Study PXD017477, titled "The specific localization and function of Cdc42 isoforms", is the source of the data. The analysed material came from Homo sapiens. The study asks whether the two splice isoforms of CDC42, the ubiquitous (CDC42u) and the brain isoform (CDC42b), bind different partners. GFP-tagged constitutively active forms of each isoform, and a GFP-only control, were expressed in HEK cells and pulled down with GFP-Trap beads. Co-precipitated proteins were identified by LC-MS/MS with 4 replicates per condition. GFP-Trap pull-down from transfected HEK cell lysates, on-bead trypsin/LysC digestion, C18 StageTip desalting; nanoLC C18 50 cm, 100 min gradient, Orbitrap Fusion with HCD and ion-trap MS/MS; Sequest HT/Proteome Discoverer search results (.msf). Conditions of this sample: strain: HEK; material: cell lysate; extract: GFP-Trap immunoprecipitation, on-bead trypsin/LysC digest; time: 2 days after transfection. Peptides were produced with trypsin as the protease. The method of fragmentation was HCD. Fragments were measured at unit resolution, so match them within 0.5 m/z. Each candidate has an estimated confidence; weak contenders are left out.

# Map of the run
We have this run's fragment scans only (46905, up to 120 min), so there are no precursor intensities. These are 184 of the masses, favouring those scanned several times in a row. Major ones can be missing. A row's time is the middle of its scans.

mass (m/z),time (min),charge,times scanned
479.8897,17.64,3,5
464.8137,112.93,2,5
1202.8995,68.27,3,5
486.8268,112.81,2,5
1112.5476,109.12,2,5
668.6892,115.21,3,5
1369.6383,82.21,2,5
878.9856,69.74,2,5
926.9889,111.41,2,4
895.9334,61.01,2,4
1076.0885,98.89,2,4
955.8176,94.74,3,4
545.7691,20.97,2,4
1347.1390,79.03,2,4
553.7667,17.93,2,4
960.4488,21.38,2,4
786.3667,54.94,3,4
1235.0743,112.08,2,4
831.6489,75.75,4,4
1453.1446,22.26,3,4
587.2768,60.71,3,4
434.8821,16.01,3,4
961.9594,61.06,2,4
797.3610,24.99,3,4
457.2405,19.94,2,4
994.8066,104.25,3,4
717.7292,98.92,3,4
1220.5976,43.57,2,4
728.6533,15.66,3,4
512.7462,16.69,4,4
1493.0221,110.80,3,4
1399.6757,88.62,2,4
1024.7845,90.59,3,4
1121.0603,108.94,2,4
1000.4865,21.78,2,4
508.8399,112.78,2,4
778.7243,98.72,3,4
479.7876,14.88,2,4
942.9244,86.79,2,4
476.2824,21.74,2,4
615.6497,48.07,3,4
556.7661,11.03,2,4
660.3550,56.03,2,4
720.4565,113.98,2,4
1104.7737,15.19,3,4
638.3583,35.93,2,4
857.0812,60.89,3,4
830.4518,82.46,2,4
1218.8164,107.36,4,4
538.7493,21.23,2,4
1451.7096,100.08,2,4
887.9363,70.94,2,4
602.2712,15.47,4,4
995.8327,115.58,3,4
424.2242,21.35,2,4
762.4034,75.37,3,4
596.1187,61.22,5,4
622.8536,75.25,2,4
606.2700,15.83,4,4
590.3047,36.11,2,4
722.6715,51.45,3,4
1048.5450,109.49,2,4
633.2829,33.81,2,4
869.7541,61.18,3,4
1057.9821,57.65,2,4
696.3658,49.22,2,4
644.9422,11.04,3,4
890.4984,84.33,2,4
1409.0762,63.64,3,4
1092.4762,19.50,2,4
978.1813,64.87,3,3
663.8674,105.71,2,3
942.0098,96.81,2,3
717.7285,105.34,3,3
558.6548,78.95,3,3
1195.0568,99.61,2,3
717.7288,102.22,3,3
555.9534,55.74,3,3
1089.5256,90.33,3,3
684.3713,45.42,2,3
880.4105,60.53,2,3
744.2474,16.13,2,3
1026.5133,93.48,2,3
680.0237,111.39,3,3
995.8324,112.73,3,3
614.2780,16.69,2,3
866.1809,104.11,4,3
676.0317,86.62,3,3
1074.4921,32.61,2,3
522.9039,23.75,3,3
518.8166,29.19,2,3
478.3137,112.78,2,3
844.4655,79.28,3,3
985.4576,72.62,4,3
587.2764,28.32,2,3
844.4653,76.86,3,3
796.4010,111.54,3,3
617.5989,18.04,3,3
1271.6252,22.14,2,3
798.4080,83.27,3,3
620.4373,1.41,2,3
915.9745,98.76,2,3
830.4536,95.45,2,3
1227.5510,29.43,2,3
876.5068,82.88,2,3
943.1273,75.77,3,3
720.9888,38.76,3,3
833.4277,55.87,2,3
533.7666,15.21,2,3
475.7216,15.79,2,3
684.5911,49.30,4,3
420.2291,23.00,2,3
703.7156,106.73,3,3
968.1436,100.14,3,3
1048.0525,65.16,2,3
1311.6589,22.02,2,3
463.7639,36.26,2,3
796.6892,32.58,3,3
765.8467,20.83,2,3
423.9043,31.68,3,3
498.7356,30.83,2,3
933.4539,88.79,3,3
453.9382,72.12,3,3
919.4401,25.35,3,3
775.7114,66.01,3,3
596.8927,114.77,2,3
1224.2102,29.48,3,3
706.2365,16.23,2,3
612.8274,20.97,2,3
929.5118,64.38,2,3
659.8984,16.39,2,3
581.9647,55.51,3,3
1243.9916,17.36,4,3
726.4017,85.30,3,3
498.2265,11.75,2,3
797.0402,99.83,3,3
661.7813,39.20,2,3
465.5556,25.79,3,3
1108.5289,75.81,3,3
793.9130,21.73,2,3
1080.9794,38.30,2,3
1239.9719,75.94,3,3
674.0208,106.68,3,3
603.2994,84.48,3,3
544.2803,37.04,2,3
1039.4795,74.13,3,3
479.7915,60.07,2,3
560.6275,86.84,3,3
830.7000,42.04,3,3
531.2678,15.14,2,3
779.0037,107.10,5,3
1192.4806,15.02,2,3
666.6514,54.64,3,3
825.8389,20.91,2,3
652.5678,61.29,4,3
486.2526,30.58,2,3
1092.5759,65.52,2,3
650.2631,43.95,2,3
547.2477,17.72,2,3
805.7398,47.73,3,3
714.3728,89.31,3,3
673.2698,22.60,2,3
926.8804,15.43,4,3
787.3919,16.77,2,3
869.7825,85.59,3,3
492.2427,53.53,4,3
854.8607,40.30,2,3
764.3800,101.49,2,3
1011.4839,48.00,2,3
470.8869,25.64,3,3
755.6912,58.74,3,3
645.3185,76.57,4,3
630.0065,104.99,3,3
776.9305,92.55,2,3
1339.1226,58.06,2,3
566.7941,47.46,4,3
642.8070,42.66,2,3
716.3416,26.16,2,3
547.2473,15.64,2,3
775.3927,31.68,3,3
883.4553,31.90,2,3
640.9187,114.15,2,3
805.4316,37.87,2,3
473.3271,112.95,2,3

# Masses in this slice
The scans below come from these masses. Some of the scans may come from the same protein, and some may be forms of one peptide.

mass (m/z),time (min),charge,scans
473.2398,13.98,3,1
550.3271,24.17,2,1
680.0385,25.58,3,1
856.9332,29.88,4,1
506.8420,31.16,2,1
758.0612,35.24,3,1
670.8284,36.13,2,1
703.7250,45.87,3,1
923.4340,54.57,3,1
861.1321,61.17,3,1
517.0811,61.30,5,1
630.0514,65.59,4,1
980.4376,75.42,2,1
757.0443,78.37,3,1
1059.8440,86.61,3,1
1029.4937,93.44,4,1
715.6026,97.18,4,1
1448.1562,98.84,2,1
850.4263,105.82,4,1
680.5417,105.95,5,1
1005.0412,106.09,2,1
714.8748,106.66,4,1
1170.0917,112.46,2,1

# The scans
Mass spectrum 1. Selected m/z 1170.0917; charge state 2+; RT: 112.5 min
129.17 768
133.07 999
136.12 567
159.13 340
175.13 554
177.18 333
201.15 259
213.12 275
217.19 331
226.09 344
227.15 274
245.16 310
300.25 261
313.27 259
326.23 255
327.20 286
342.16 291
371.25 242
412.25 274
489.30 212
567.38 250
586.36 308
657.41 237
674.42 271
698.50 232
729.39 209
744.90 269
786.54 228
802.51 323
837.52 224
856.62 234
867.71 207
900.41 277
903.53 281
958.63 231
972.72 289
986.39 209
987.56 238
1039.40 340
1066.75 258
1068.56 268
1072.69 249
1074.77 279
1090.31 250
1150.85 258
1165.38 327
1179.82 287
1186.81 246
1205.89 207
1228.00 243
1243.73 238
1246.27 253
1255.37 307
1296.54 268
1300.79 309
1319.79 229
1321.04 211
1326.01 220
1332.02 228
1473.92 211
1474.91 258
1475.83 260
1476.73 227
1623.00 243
Likeliest peptide: unassigned

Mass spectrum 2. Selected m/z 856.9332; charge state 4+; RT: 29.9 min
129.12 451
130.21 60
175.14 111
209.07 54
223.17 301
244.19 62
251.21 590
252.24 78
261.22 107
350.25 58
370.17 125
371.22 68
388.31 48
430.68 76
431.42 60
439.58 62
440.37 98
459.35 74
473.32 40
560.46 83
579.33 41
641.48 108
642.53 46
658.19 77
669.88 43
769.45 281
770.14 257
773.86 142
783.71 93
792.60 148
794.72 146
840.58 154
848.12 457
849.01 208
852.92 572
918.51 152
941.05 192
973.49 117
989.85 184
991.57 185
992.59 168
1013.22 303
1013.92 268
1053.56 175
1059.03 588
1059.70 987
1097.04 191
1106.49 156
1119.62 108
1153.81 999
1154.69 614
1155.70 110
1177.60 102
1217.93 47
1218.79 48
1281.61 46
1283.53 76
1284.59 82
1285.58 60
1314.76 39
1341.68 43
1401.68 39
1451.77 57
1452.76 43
Likeliest peptide: HLHAFANSLKPEQASPSAHSHATSPLEEFKR (very high)
Protein: Sphingomyelin phosphodiesterase 4 (SMPD4, Q9NXE4)
Assignments: y(1) at 175.14 | a(2) at 223.17 | b(2) at 251.21 | b(3)-H2O at 370.17 | b(3) at 388.31 | b(4) at 459.35 | b(10)++ or y(15)-H2O+++ at 560.46 | y(4) at 579.33 | y(11)++ at 658.19 | y(21)+++ at 769.45 | y(13)++ at 770.14 | b(22)+++ at 773.86 | y(7) at 918.51 | y(17)++ at 941.05 | b(9)-H2O at 973.49 | y(27)+++ at 989.85 | b(9) at 991.57 | y(29)+++ at 1059.03 | y(9) at 1106.49 | b(10) at 1119.62 | y(21)++ at 1153.81 | y(10) at 1177.60 | y(22)++ at 1217.93 | y(11) at 1314.76 | y(12) at 1401.68

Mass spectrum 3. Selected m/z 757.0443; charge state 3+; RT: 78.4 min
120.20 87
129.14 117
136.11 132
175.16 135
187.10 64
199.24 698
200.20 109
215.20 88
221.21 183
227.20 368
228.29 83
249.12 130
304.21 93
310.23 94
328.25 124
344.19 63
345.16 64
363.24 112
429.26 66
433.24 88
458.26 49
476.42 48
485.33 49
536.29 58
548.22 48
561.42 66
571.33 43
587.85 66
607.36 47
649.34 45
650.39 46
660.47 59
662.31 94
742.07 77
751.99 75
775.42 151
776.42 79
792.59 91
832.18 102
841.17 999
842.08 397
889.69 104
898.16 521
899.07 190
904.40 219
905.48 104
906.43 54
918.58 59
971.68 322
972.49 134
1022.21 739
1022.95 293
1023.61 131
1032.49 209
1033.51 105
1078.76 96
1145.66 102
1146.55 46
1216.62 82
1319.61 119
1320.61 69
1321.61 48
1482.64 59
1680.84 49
Likeliest peptide: LLTFNPTYCALKELNDEER (high)
Protein: Ubiquitin conjugation factor E4 A (UBE4A, Q14139)
Assignments: Imm-F at 120.20 | Imm-Y at 136.11 | y(1) at 175.16 | a(2) at 199.24 | b(2) at 227.20 | y(2) at 304.21 | b(3)-H2O at 310.23 | b(3) at 328.25 | y(3) at 433.24 | b(4)-NH3 at 458.26 | y(4) at 548.22 | a(5) at 561.42 | b(5)-H2O at 571.33 | y(11)++ at 660.47 | y(5) at 662.31 | y(12)++ at 742.07 | y(6) at 775.42 | y(6) iso1 at 776.42 | y(13)++ at 792.59 | y(14)++ at 841.17 | y(15)++ at 898.16 | y(7) at 904.40 | y(7) iso1 at 905.48 | y(16)++ at 971.68 | y(17)++ at 1022.21 | y(8) at 1032.49 | y(8) iso1 at 1033.51 | y(18)++ at 1078.76 | y(9) at 1145.66 | y(9) iso1 at 1146.55 | y(10) at 1216.62 | y(11) at 1319.61 | y(11) iso1 at 1320.61 | y(12) at 1482.64 | y(14) at 1680.84

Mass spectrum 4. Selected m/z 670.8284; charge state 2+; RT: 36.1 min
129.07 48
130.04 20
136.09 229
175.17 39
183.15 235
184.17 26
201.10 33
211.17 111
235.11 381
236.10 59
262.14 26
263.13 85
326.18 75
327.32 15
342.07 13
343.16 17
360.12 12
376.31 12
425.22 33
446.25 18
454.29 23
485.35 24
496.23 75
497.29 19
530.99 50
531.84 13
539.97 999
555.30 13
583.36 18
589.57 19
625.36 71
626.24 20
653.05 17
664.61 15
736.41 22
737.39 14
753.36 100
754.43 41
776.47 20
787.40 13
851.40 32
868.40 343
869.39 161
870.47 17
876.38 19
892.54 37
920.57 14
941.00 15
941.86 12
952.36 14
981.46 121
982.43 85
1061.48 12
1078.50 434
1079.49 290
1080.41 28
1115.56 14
Likeliest peptide: YVPLDQEAYSR (very high)
Protein: Long-chain fatty acid transport protein 4 (SLC27A4, Q6P1M0)
Assignments: y(1) at 175.17 | a(2) at 235.11 | y(2) at 262.14 | b(2) at 263.13 | y(3) at 425.22 | y(4) at 496.23 | y(4) iso1 at 497.29 | y(9)++ at 539.97 | y(5) at 625.36 | y(5) iso1 at 626.24 | y(6)-NH3 at 736.41 | y(6) at 753.36 | y(6) iso1 at 754.43 | y(7)-NH3 at 851.40 | y(7) at 868.40 | y(7) iso1 at 869.39 | y(8) at 981.46 | y(8) iso1 at 982.43 | y(9) at 1078.50

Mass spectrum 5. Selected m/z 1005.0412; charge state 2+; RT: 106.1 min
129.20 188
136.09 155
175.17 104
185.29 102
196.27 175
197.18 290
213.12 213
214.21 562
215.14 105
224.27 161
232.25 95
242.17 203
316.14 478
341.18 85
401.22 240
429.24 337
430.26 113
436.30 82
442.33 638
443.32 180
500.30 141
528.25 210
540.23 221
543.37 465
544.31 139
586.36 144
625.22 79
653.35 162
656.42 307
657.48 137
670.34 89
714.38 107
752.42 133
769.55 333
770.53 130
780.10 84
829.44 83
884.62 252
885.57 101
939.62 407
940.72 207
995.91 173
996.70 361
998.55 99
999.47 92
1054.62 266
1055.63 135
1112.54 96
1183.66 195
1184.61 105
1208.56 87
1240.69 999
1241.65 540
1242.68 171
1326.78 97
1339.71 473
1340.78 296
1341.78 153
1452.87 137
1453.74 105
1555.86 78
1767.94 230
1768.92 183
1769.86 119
Likeliest peptide: QLPDCIVGEDGLILTPLGR (high)
Protein: Sphingomyelin phosphodiesterase 4 (SMPD4, Q9NXE4)
Assignments: y(1) at 175.17 | a(2) at 214.21 | b(2)-H2O at 224.27 | y(2) at 232.25 | b(2) at 242.17 | b(4)-H2O at 436.30 | y(4) at 442.33 | y(4) iso1 at 443.32 | b(5)-NH3 at 540.23 | y(5) at 543.37 | y(5) iso1 at 544.31 | b(6)-NH3 at 653.35 | y(6) at 656.42 | y(6) iso1 at 657.48 | b(6) at 670.34 | b(7)-NH3 at 752.42 | y(7) at 769.55 | y(7) iso1 at 770.53 | y(17)++ at 884.62 | y(9) at 939.62 | y(9) iso1 at 940.72 | parent-H2O++ at 995.91 | y(10) at 1054.62 | y(10) iso1 at 1055.63 | y(11) at 1183.66 | y(11) iso1 at 1184.61 | y(12) at 1240.69 | y(12) iso1 at 1241.65 | y(13) at 1339.71 | y(13) iso1 at 1340.78 | y(14) at 1452.87 | y(14) iso1 at 1453.74 | y(15) at 1555.86 | y(17) at 1767.94 | y(17) iso1 at 1768.92

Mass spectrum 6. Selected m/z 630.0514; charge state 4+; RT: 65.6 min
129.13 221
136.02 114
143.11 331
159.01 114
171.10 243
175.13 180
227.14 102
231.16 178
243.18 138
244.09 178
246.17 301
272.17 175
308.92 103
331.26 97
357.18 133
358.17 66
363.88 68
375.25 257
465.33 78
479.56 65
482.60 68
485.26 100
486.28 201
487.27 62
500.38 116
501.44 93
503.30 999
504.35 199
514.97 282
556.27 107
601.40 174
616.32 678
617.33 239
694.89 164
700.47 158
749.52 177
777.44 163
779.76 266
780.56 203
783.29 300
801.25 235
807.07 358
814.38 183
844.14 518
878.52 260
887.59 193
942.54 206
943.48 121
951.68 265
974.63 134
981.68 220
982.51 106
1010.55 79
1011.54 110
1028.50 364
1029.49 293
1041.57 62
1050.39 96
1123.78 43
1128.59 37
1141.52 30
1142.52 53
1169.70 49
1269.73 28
Likeliest peptide: VATFHDCEDAARELQSQIQEAR (high)
Protein: Dolichol-phosphate mannosyltransferase subunit 3 (DPM3, Q9P2X0)
Assignments: a(2) at 143.11 | b(2) at 171.10 | y(1) at 175.13 | a(3) at 244.09 | y(2) at 246.17 | b(3) at 272.17 | y(5)++ at 308.92 | y(3)-H2O at 357.18 | y(3) at 375.25 | b(13)+++ at 482.60 | y(4)-H2O at 485.26 | y(4)-NH3 at 486.28 | y(4)-NH3 iso1 at 487.27 | y(4) at 503.30 | y(4) iso1 at 504.35 | b(5) at 556.27 | y(10)++ at 601.40 | y(5) at 616.32 | y(5) iso1 at 617.33 | y(18)+++ at 700.47 | y(19)+++ at 749.52 | b(14)++ at 779.76 | y(20)+++ at 783.29 | y(21)+++ at 807.07 | y(7)-NH3 at 814.38 | b(15)++ at 844.14 | b(16)-H2O++ at 878.52 | b(16)++ at 887.59 | b(17)-H2O++ or y(8)-NH3 at 942.54 | b(17)++ at 951.68 | y(17)++ at 981.68 | y(18)++ at 1050.39 | y(19)++ at 1123.78 | b(11)-H2O at 1142.52

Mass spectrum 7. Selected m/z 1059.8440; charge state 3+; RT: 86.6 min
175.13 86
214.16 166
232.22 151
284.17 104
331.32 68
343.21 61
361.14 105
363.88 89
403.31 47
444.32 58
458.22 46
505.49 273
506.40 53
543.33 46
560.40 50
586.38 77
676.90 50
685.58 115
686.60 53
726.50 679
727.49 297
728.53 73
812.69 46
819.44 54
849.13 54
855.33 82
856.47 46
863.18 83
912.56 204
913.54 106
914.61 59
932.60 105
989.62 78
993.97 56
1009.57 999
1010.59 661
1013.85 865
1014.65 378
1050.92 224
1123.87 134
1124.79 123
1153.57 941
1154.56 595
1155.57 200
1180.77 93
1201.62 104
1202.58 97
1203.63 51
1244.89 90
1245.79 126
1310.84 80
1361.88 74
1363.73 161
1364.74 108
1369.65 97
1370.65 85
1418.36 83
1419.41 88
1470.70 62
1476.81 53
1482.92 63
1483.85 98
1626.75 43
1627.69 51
Likeliest peptide: VNED[-18.0106]TM[+15.9949]ELIRGPDGVCIPCQPGEPGQLVGR (very low); or VNEDT[-18.0106]M[+15.9949]ELIRGPDGVCIPCQPGEPGQLVGR (very low)
Protein: Long-chain fatty acid transport protein 4 (SLC27A4, Q6P1M0), if the peptide is right
Assignments for the first candidate: y(1) at 175.13 | b(2) at 214.16 | y(2) at 232.22 | y(3) at 331.32 | b(3) at 343.21 | y(7)++ at 363.88 | y(4) at 444.32 | y(10)++ at 505.49 | y(7) at 726.50 | y(7) iso1 at 727.49 | y(17)++ or b(16)-H2O++ at 855.33 | y(9) at 912.56 | y(9) iso1 at 913.54 | y(10) at 1009.57 | y(10) iso1 at 1010.59 | y(24)++ at 1245.79 | y(26)++ at 1369.65 | y(27)++ at 1418.36 | y(28)++ at 1482.92

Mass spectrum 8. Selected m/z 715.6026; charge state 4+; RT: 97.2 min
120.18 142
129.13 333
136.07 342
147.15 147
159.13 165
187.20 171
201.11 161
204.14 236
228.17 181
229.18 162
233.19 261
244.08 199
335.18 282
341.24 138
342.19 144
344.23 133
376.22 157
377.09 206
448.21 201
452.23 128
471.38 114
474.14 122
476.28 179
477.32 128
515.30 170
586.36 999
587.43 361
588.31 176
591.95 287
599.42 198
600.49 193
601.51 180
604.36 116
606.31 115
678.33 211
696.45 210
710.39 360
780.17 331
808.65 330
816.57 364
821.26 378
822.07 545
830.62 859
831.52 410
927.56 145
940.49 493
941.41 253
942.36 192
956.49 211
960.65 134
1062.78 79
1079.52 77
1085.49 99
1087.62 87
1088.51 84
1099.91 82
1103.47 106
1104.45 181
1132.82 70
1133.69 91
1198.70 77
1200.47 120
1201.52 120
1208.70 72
Likeliest peptide: VNTHFSFPLRLDMTPYTEDFLMGK (very high)
Protein: Ubiquitin carboxyl-terminal hydrolase 34 (USP34, Q70CQ2)
Assignments: Imm-F at 120.18 | y(1)-H2O at 129.13 | Imm-Y at 136.07 | y(1) at 147.15 | y(2) at 204.14 | y(3) at 335.18 | y(4) at 448.21 | b(4) at 452.23 | b(15)+++ at 586.36 | b(5) at 599.42 | y(15)+++ at 606.31 | y(6) at 710.39 | b(13)++ at 780.17 | b(14)++ at 830.62 | y(8) at 940.49 | y(8) iso1 at 941.41 | y(16)-H2O++ at 956.49 | b(16)++ at 960.65 | y(18)-NH3++ at 1079.52 | y(9)-H2O at 1085.49 | y(18)++ at 1087.62 | y(9) at 1103.47 | b(19)++ at 1132.82 | y(10) at 1200.47

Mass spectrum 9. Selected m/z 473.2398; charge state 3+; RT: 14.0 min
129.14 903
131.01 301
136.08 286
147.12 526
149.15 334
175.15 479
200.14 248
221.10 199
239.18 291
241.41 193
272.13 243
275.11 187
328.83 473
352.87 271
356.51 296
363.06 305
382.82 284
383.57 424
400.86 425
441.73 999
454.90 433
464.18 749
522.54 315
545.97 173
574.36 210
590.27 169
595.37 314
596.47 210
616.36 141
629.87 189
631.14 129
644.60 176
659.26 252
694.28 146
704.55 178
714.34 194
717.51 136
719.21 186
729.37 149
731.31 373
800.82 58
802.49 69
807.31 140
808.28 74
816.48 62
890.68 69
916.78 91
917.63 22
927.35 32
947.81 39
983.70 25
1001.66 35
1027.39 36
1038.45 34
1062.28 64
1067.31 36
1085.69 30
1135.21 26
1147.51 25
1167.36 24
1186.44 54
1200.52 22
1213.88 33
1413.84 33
Likeliest peptide: THKDKNVMMSAR (very high)
Protein: Protein SDA1 homolog (SDAD1, Q9NVU7)
Assignments: y(1) at 175.15 | b(2)-H2O at 221.10 | b(2) at 239.18 | b(6)++ at 363.06 | y(4) at 464.18 | y(10)++ at 590.27 | y(5) at 595.37 | y(11)++ at 659.26 | y(6) at 694.28 | b(9) at 1085.69

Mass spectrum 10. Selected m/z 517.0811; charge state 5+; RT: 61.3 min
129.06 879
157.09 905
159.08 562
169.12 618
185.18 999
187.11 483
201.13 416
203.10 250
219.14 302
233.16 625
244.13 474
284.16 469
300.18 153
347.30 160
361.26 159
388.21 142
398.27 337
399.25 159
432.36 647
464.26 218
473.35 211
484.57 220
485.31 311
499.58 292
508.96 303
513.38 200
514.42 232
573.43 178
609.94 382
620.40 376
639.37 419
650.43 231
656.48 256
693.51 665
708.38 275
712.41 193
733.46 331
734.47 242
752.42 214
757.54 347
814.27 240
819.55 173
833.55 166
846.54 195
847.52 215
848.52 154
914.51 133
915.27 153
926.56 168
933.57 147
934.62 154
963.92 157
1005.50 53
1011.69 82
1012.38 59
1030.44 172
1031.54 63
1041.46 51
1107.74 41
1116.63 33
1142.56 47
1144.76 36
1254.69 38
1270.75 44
Likeliest peptide: ALVFQPVAELKDQTDFEHRIPK (very high)
Protein: ATP-dependent 6-phosphofructokinase, muscle type (PFKM, P08237)
Assignments: y(1)-H2O at 129.06 | a(2) at 157.09 | b(2) at 185.18 | y(2) at 244.13 | b(3) at 284.16 | y(4) at 513.38 | y(15)+++ at 609.94 | b(6)-NH3 at 639.37 | y(5) at 650.43 | b(6) or b(12)++ at 656.48 | y(11)++ at 693.51 | y(12)++ at 757.54 | y(13)++ at 814.27 | b(15)-H2O++ at 819.55 | y(7) at 926.56 | y(16)++ at 963.92 | y(17)++ at 1012.38 | y(8) at 1041.46 | y(9) at 1142.56 | y(10) at 1270.75

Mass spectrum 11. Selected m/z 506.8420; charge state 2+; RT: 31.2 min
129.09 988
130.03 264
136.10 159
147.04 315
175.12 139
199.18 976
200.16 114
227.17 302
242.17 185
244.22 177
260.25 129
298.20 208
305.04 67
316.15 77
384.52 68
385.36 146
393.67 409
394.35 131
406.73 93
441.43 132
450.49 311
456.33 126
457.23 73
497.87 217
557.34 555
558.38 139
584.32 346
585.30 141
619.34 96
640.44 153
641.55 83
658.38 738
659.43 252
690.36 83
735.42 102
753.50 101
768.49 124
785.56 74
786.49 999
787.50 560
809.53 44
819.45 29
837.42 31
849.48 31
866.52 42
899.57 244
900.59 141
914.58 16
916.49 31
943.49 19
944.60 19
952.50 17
Likeliest peptide: ILKTPSILK (very high)
Protein: Derlin-2 (DERL2, Q9GZP9)
Assignments: y(1)-H2O at 129.09 | y(1) at 147.04 | a(2) at 199.18 | b(2) at 227.17 | y(2)-H2O at 242.17 | y(2) at 260.25 | y(7)++ at 393.67 | y(8)-H2O++ at 441.43 | y(8)++ at 450.49 | b(4) at 456.33 | parent-H2O++ at 497.87 | y(5) at 557.34 | y(5) iso1 at 558.38 | b(6) at 640.44 | b(6) iso1 at 641.55 | y(6) at 658.38 | y(6) iso1 at 659.43 | b(7)-H2O at 735.42 | b(7) at 753.50 | y(7)-H2O at 768.49 | y(7) at 786.49 | y(7) iso1 at 787.50 | b(8)-NH3 at 849.48 | b(8) at 866.52 | y(8) at 899.57 | y(8) iso1 at 900.59

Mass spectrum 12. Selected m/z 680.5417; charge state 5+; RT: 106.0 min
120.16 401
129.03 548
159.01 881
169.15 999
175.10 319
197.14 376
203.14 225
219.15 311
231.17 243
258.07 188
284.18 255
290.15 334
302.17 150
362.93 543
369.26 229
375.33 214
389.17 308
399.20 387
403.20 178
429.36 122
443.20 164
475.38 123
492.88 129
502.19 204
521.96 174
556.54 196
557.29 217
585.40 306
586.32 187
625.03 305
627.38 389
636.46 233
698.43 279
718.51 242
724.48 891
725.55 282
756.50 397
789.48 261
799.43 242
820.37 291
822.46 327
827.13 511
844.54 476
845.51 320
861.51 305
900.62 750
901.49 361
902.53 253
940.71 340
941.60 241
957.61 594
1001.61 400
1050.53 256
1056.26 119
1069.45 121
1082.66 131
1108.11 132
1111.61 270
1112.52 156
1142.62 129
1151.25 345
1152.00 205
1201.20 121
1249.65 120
Likeliest peptide: LNKDNLGFPVSDWLFSMWHYSHPPLLER (high)
Protein: CAAX prenyl protease 1 homolog (ZMPSTE24, O75844)
Assignments: Imm-F at 120.16 | Imm-W at 159.01 | y(1) at 175.10 | y(6)++ at 362.93 | y(9)++ at 556.54 | a(5) at 557.29 | b(5) at 585.40 | y(10)++ at 625.03 | y(5) at 627.38 | b(6) at 698.43 | y(6) at 724.48 | y(6) iso1 at 725.55 | y(7) at 861.51 | y(14)++ at 900.62 | y(9) at 1111.61 | y(9) iso1 at 1112.52 | y(18)++ at 1151.25

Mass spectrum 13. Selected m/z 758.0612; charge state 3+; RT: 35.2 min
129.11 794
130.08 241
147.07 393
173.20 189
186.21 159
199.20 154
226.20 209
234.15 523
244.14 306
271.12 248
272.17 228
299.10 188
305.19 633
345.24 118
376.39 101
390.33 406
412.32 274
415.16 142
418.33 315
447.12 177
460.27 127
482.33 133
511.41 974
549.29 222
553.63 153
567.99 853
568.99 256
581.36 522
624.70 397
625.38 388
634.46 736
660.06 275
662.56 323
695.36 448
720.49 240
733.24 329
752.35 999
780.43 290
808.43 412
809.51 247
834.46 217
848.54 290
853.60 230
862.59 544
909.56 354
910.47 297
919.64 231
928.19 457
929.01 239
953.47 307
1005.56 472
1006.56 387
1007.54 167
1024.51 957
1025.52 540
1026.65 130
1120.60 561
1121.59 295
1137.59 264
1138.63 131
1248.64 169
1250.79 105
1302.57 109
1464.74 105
Likeliest peptide: RNPNVNLTDKDGNTALMIASK (very high)
Protein: Kinase D-interacting substrate of 220 kDa (KIDINS220, Q9ULH0)
Assignments: a(1) or y(1)-H2O at 129.11 | y(1) at 147.07 | y(2) at 234.15 | b(2) at 271.12 | y(3) at 305.19 | y(4) at 418.33 | b(4) at 482.33 | y(5) at 549.29 | b(10)-H2O++ at 567.99 | b(5) at 581.36 | y(12)++ at 624.70 | b(11)++ at 634.46 | y(6) or b(12)++ at 662.56 | b(6) at 695.36 | y(14)++ or y(7) at 733.24 | parent-H2O+++ at 752.35 | a(7) or y(15)-H2O++ at 780.43 | b(7) at 808.43 | b(7) iso1 at 809.51 | y(8) at 834.46 | b(16)-H2O++ at 853.60 | b(16)++ at 862.59 | b(8) at 909.56 | b(17)++ at 928.19 | y(18)++ at 953.47 | y(10) at 1005.56 | b(9) at 1024.51 | b(9) iso1 at 1025.52 | y(11) at 1120.60 | y(11) iso1 at 1121.59 | y(12) at 1248.64 | y(14) at 1464.74

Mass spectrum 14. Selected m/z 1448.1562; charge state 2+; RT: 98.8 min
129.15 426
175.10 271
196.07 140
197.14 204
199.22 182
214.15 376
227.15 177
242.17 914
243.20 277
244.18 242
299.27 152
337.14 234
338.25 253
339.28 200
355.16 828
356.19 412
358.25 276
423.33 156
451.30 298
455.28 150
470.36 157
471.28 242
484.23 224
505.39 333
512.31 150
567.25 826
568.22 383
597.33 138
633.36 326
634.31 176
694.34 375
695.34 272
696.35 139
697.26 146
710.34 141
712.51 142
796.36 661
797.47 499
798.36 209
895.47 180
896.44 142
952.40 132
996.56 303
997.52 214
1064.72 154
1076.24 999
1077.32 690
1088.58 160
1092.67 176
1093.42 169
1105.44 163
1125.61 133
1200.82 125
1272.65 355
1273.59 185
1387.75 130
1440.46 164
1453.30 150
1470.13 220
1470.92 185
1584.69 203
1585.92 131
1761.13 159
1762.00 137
Likeliest peptide: QLIIEDPYYGNDSDFETVYQQCVR (high)
Protein: Low molecular weight phosphotyrosine protein phosphatase (ACP1, P24666)
Assignments: y(1) at 175.10 | a(2) at 214.15 | b(2) at 242.17 | b(3)-H2O at 337.14 | b(3)-NH3 at 338.25 | b(3) at 355.16 | b(4)-NH3 at 451.30 | y(4) at 505.39 | b(5) at 597.33 | y(5) at 633.36 | y(5) iso1 at 634.31 | b(6)-H2O at 694.34 | b(6) at 712.51 | y(6) at 796.36 | y(7) at 895.47 | y(8) at 996.56 | y(8) iso1 at 997.52 | y(18)++ at 1092.67 | y(9) at 1125.61 | y(10) at 1272.65 | y(10) iso1 at 1273.59 | y(11) at 1387.75

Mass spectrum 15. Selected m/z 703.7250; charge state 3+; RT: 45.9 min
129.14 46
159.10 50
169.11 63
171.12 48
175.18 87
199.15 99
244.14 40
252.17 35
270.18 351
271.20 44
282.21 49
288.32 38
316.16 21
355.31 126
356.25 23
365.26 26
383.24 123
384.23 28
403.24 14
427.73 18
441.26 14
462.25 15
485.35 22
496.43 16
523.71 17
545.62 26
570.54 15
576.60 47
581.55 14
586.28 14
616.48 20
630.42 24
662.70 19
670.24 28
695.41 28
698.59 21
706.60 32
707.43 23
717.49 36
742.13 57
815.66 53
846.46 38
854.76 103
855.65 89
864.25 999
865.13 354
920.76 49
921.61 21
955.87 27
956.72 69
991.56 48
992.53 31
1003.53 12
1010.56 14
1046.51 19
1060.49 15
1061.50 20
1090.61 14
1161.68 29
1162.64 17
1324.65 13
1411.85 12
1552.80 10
Likeliest peptide: TPAIPFASYGLHHTSLLKR (very high)
Protein: Sphingomyelin phosphodiesterase 4 (SMPD4, Q9NXE4)
Assignments: a(2) at 171.12 | y(1) at 175.18 | b(2) at 199.15 | b(3)-H2O at 252.17 | b(3) at 270.18 | a(4) at 355.31 | b(4)-H2O at 365.26 | b(4) at 383.24 | b(4) iso1 at 384.23 | y(5) at 616.48 | y(12)++ at 706.60 | y(6) at 717.49 | y(13)++ at 742.13 | y(14)++ at 815.66 | y(7) or y(15)-H2O++ at 854.76 | y(15)++ at 864.25 | y(16)++ at 920.76 | y(8) at 991.56 | y(8) iso1 at 992.53 | y(10) at 1161.68 | y(10) iso1 at 1162.64 | y(12) at 1411.85

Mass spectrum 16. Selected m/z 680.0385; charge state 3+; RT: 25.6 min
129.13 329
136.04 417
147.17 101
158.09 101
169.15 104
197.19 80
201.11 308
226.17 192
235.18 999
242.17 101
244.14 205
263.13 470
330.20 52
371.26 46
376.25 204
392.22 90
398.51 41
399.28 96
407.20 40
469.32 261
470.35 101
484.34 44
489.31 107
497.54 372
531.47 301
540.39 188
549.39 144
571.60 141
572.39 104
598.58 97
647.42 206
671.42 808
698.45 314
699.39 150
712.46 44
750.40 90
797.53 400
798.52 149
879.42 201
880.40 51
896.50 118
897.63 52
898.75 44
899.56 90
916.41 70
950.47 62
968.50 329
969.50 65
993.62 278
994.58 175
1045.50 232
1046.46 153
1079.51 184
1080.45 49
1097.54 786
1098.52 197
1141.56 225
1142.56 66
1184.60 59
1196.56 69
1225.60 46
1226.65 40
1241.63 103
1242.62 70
Likeliest peptide: IKELNNTCEPVVTQPKPK (high)
Protein: Heat shock protein 105 kDa (HSPH1, Q92598)
Assignments: y(1)-H2O at 129.13 | y(1) at 147.17 | y(2)-H2O at 226.17 | y(4)++ at 235.18 | b(2) at 242.17 | y(2) at 244.14 | b(3) at 371.26 | y(7)++ at 399.28 | b(7)++ at 407.20 | y(4) at 469.32 | y(4) iso1 at 470.35 | b(4) at 484.34 | y(9)++ at 497.54 | b(10)++ at 571.60 | y(6) at 698.45 | y(6) iso1 at 699.39 | y(7) at 797.53 | y(7) iso1 at 798.52 | y(8) at 896.50 | y(8) iso1 at 897.63 | b(8) at 916.41 | y(9) at 993.62 | y(9) iso1 at 994.58 | b(9) at 1045.50 | b(9) iso1 at 1046.46 | b(10) at 1142.56 | y(11) at 1225.60 | y(11) iso1 at 1226.65 | b(11) at 1241.63 | b(11) iso1 at 1242.62

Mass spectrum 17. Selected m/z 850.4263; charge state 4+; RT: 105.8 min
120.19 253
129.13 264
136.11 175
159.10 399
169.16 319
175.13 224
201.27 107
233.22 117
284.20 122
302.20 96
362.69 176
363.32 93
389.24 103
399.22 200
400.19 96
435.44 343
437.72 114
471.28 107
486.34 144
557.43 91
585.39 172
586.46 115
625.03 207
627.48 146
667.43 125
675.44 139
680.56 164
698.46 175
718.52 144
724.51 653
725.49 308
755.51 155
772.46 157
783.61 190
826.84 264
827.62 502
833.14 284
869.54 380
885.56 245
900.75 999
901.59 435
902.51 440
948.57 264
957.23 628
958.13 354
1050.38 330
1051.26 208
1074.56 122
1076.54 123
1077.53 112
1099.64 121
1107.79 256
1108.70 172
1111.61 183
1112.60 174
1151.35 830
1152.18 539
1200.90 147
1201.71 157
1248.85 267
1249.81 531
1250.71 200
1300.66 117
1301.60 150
Same neutral mass as scan 12, in a different charge state and at about the same time. Shared peaks include that scan's b(6), y(1), y(5), y(6), y(9), y(10)++, y(14)++ and y(18)++.
Likeliest peptide: LNKDNLGFPVSDWLFSMWHYSHPPLLER (very high)
Protein: CAAX prenyl protease 1 homolog (ZMPSTE24, O75844)
Assignments: Imm-F at 120.19 | Imm-Y at 136.11 | Imm-W at 159.10 | y(1) at 175.13 | b(4) at 471.28 | b(5) at 585.39 | y(10)++ at 625.03 | y(5) at 627.48 | b(6) at 698.46 | y(6) at 724.51 | y(6) iso1 at 725.49 | b(7) at 755.51 | y(12)++ at 783.61 | y(20)+++ at 833.14 | b(8)-NH3 at 885.56 | y(14)++ at 900.75 | b(8) at 902.51 | y(8) at 948.57 | y(15)++ at 957.23 | y(16)++ at 1050.38 | y(17)++ at 1107.79 | y(9) at 1111.61 | y(18)++ at 1151.35 | y(19)++ at 1200.90 | b(12) at 1300.66

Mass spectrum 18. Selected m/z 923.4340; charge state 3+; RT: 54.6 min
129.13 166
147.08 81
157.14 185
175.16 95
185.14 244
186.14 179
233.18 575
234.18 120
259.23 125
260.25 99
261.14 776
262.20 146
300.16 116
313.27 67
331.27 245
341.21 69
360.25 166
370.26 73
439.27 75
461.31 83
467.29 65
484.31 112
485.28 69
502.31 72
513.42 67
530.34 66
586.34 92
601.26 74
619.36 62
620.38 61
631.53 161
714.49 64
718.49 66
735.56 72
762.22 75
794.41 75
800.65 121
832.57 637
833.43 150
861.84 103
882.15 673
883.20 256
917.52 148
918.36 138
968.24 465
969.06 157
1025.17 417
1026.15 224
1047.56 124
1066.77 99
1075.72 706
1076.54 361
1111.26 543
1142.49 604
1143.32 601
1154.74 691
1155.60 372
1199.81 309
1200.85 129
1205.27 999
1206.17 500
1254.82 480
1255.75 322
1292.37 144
Likeliest peptide: FLVTSATNGDVPCSDTTGIQEDADRR (high)
Protein: Kinase D-interacting substrate of 220 kDa (KIDINS220, Q9ULH0)
Assignments: y(1)-H2O at 157.14 | y(1) at 175.16 | a(2) at 233.18 | y(4)++ at 259.23 | b(2) at 261.14 | y(2)-H2O at 313.27 | y(2) at 331.27 | b(3) at 360.25 | b(4) at 461.31 | b(6)-H2O at 601.26 | b(6) at 619.36 | y(11)++ at 631.53 | y(15)++ at 832.57 | y(16)++ at 882.15 | parent-H2O+++ at 917.52 | y(18)++ at 968.24 | y(19)++ at 1025.17 | y(20)++ at 1075.72 | y(21)++ at 1111.26 | y(22)++ at 1154.74 | y(23)++ at 1205.27 | y(24)++ at 1254.82

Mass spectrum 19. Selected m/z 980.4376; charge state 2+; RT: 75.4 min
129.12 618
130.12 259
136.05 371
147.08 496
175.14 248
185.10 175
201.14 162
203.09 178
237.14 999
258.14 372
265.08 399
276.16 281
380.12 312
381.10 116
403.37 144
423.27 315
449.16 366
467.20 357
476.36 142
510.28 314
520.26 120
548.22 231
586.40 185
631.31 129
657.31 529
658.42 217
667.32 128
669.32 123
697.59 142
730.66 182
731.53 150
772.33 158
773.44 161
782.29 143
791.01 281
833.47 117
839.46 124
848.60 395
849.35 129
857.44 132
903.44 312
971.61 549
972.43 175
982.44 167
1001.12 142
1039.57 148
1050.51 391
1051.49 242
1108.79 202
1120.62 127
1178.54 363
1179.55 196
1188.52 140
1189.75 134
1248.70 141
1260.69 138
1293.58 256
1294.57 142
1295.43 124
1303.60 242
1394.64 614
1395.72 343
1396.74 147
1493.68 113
Likeliest peptide: TYDSVTDKFMDFSFEK (very high)
Protein: Ubiquitin carboxyl-terminal hydrolase 34 (USP34, Q70CQ2)
Assignments: y(1)-H2O at 129.12 | Imm-Y at 136.05 | y(1) at 147.08 | a(2) at 237.14 | y(2)-H2O at 258.14 | b(2) at 265.08 | y(2) at 276.16 | b(3) at 380.12 | b(3) iso1 at 381.10 | y(3) at 423.27 | b(4)-H2O at 449.16 | b(4) at 467.20 | y(4) at 510.28 | b(5)-H2O at 548.22 | y(5) at 657.31 | y(5) iso1 at 658.42 | b(6) at 667.32 | y(6) at 772.33 | b(7) at 782.29 | y(13)++ at 791.01 | y(14)++ at 848.60 | y(7) at 903.44 | parent-H2O++ at 971.61 | b(9)-H2O at 1039.57 | y(8) at 1050.51 | y(8) iso1 at 1051.49 | y(9) at 1178.54 | y(9) iso1 at 1179.55 | b(10) at 1188.52 | y(10) at 1293.58 | y(10) iso1 at 1294.57 | b(11) at 1303.60 | y(11) at 1394.64 | y(11) iso1 at 1395.72 | y(12) at 1493.68

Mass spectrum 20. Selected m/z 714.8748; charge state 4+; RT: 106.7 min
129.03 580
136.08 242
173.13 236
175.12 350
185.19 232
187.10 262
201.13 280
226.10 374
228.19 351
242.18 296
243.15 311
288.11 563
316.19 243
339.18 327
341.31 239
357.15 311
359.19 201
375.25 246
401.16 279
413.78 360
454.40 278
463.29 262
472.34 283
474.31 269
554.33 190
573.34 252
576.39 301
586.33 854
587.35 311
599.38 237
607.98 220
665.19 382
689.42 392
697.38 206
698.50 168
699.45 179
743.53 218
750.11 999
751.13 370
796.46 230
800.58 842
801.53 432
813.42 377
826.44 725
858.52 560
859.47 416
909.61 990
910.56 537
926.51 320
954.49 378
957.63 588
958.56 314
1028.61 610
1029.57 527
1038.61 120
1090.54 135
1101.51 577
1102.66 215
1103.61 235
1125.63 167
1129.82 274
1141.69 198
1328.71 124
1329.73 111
Likeliest peptide: MPQLKPETISMTGLNLFQHLCNLAR with an M+1 precursor (high)
Protein: Ubiquitin carboxyl-terminal hydrolase 34 (USP34, Q70CQ2)
Assignments: y(1) at 175.12 | a(2) at 201.13 | y(2)-H2O at 228.19 | b(3)-H2O at 339.18 | y(3)-H2O at 341.31 | b(3) at 357.15 | y(3) at 359.19 | y(7)++ at 413.78 | b(8)++ at 463.29 | y(5) at 576.39 | y(10)++ at 607.98 | y(6) at 689.42 | y(13)++ at 750.11 | a(7) or y(21)+++ at 796.46 | y(14)++ at 800.58 | y(7) at 826.44 | y(16)++ at 909.61 | y(8) at 954.49 | b(9) at 1038.61 | y(9) at 1101.51 | y(9) iso1 at 1102.66 | b(10) at 1125.63 | y(20)++ at 1129.82 | y(11) at 1328.71 | y(11) iso1 at 1329.73

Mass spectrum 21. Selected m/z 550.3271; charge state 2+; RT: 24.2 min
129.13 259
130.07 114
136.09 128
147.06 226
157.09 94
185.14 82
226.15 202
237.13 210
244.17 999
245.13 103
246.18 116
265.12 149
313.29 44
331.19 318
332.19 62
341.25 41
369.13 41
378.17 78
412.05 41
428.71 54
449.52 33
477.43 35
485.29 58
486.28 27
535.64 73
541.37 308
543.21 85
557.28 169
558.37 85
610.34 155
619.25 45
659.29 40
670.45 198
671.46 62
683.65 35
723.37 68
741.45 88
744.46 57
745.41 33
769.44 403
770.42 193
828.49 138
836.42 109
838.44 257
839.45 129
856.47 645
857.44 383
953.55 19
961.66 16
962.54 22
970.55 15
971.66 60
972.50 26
Likeliest peptide: ALRTDLVSPK (very high)
Protein: Sphingomyelin phosphodiesterase 4 (SMPD4, Q9NXE4)
Assignments: y(1)-H2O at 129.13 | y(1) at 147.06 | a(2) at 157.09 | b(2) at 185.14 | y(2)-H2O at 226.15 | y(2) at 244.17 | y(3) at 331.19 | b(3) at 341.25 | b(8)++ at 428.71 | parent-H2O++ at 541.37 | y(5) at 543.21 | b(5) at 557.28 | b(6) at 670.45 | b(6) iso1 at 671.46 | a(7) or y(7)-H2O at 741.45 | b(7) at 769.44 | b(7) iso1 at 770.42 | a(8) at 828.49 | b(8)-H2O at 838.44 | b(8) at 856.47 | b(8) iso1 at 857.44 | b(9) at 953.55

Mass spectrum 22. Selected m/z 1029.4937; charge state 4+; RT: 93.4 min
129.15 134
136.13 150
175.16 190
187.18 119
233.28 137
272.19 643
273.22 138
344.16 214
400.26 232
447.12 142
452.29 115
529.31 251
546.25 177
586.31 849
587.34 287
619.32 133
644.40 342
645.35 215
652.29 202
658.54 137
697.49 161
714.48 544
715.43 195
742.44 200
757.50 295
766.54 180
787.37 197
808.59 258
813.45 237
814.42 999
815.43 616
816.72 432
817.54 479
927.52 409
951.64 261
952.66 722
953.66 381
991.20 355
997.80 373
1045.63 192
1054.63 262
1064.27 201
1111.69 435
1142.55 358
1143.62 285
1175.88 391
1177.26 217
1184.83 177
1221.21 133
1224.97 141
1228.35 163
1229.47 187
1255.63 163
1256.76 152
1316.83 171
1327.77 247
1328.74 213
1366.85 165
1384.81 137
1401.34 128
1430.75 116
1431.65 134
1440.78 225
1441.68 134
Likeliest peptide: ASHNELPHTELSSQTPYTLNFSFEELNTLGLDEGAPR (very high)
Protein: Kinase D-interacting substrate of 220 kDa (KIDINS220, Q9ULH0)
Assignments: Imm-Y at 136.13 | y(1) at 175.16 | y(2) at 272.19 | y(4) at 400.26 | y(5) at 529.31 | y(6) at 644.40 | b(6) at 652.29 | y(7) or y(14)++ at 757.50 | b(14)++ at 766.54 | y(8) at 814.42 | y(8) iso1 at 815.43 | b(15)++ at 816.72 | y(9) at 927.52 | b(18)++ at 997.80 | y(11) at 1142.55 | y(11) iso1 at 1143.62 | b(21)++ or y(21)-H2O++ at 1184.83 | b(22)++ at 1228.35 | b(11) at 1229.47 | y(12) at 1255.63 | y(12) iso1 at 1256.76 | y(13) at 1384.81 | b(25)++ at 1430.75

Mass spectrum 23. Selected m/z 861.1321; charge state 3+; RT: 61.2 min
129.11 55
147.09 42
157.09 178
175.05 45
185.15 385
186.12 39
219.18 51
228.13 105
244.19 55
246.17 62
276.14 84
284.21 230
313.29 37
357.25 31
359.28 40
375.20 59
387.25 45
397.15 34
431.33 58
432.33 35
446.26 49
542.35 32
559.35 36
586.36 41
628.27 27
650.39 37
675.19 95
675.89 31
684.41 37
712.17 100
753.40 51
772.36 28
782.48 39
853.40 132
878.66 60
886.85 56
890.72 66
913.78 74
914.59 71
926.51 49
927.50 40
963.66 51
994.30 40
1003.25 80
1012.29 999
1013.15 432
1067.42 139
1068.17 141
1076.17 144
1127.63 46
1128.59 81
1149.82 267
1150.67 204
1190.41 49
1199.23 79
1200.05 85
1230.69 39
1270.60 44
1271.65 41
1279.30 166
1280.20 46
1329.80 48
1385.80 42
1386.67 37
The same neutral mass as scan 10, in a different charge state and at about the same time. The peaks in common include that scan's b(2), b(3), y(2), y(5), y(7), y(10), y(16)++ and y(17)++.
Likeliest peptide: ALVFQPVAELKDQTDFEHRIPK (very high)
Protein: ATP-dependent 6-phosphofructokinase, muscle type (PFKM, P08237)
Assignments: y(1)-H2O at 129.11 | y(1) at 147.09 | a(2) at 157.09 | b(2) at 185.15 | y(2) at 244.19 | b(3) at 284.21 | y(3) at 357.25 | b(4) at 431.33 | b(5)-NH3 at 542.35 | b(5) at 559.35 | y(5) at 650.39 | y(17)+++ at 675.19 | y(14)++ at 878.66 | y(7) at 926.51 | y(16)++ at 963.66 | y(17)++ at 1012.29 | y(18)-H2O++ or y(18)-NH3++ at 1067.42 | y(18)++ at 1076.17 | y(19)++ at 1149.82 | y(20)++ at 1199.23 | y(10) at 1270.60 | y(10) iso1 at 1271.65 | y(11) at 1385.80 | y(11) iso1 at 1386.67

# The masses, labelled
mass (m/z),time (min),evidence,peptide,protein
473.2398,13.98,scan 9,THKDKNVMMSAR,SDAD1
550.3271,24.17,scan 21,ALRTDLVSPK,SMPD4
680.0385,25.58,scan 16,IKELNNTCEPVVTQPKPK,HSPH1
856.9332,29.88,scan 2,HLHAFANSLKPEQASPSAHSHATSPLEEFKR,SMPD4
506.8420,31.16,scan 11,ILKTPSILK,DERL2
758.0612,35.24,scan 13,RNPNVNLTDKDGNTALMIASK,KIDINS220
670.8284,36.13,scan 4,YVPLDQEAYSR,SLC27A4
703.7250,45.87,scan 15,TPAIPFASYGLHHTSLLKR,SMPD4
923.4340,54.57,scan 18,FLVTSATNGDVPCSDTTGIQEDADRR,KIDINS220
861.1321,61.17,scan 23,ALVFQPVAELKDQTDFEHRIPK,PFKM
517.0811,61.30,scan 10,ALVFQPVAELKDQTDFEHRIPK,PFKM
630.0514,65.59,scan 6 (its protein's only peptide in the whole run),VATFHDCEDAARELQSQIQEAR,DPM3 (rests on one peptide)
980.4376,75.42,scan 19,TYDSVTDKFMDFSFEK,USP34
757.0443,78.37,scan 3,LLTFNPTYCALKELNDEER,UBE4A
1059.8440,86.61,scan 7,VNED[-18.0106]TM[+15.9949]ELIRGPDGVCIPCQPGEPGQLVGR (only a guess),"SLC27A4, if the peptide is right"
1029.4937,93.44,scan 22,ASHNELPHTELSSQTPYTLNFSFEELNTLGLDEGAPR,KIDINS220
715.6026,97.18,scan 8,VNTHFSFPLRLDMTPYTEDFLMGK,USP34
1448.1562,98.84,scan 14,QLIIEDPYYGNDSDFETVYQQCVR,ACP1
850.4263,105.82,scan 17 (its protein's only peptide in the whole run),LNKDNLGFPVSDWLFSMWHYSHPPLLER,ZMPSTE24 (rests on one peptide)
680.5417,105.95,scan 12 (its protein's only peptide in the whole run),LNKDNLGFPVSDWLFSMWHYSHPPLLER,ZMPSTE24 (rests on one peptide)
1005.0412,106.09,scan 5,QLPDCIVGEDGLILTPLGR,SMPD4
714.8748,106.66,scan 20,MPQLKPETISMTGLNLFQHLCNLAR with an M+1 precursor,USP34
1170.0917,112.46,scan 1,not assigned,-

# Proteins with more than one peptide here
- Scans 2, 5, 15 and 21: 4 peptides of Sphingomyelin phosphodiesterase 4 (SMPD4, Q9NXE4). These scans cover residues 260-278, 375-405, 491-500 and 694-712 of its 866 residues.
- Scans 8, 19 and 20: 3 peptides of Ubiquitin carboxyl-terminal hydrolase 34 (USP34, Q70CQ2). These scans cover residues 1057-1081, 2103-2126 and 2212-2227 of its 3546 residues.
- Scans 13, 18 and 22: 3 peptides of Kinase D-interacting substrate of 220 kDa (KIDINS220, Q9ULH0). These scans cover residues 225-245, 855-880 and 1308-1344 of its 1771 residues.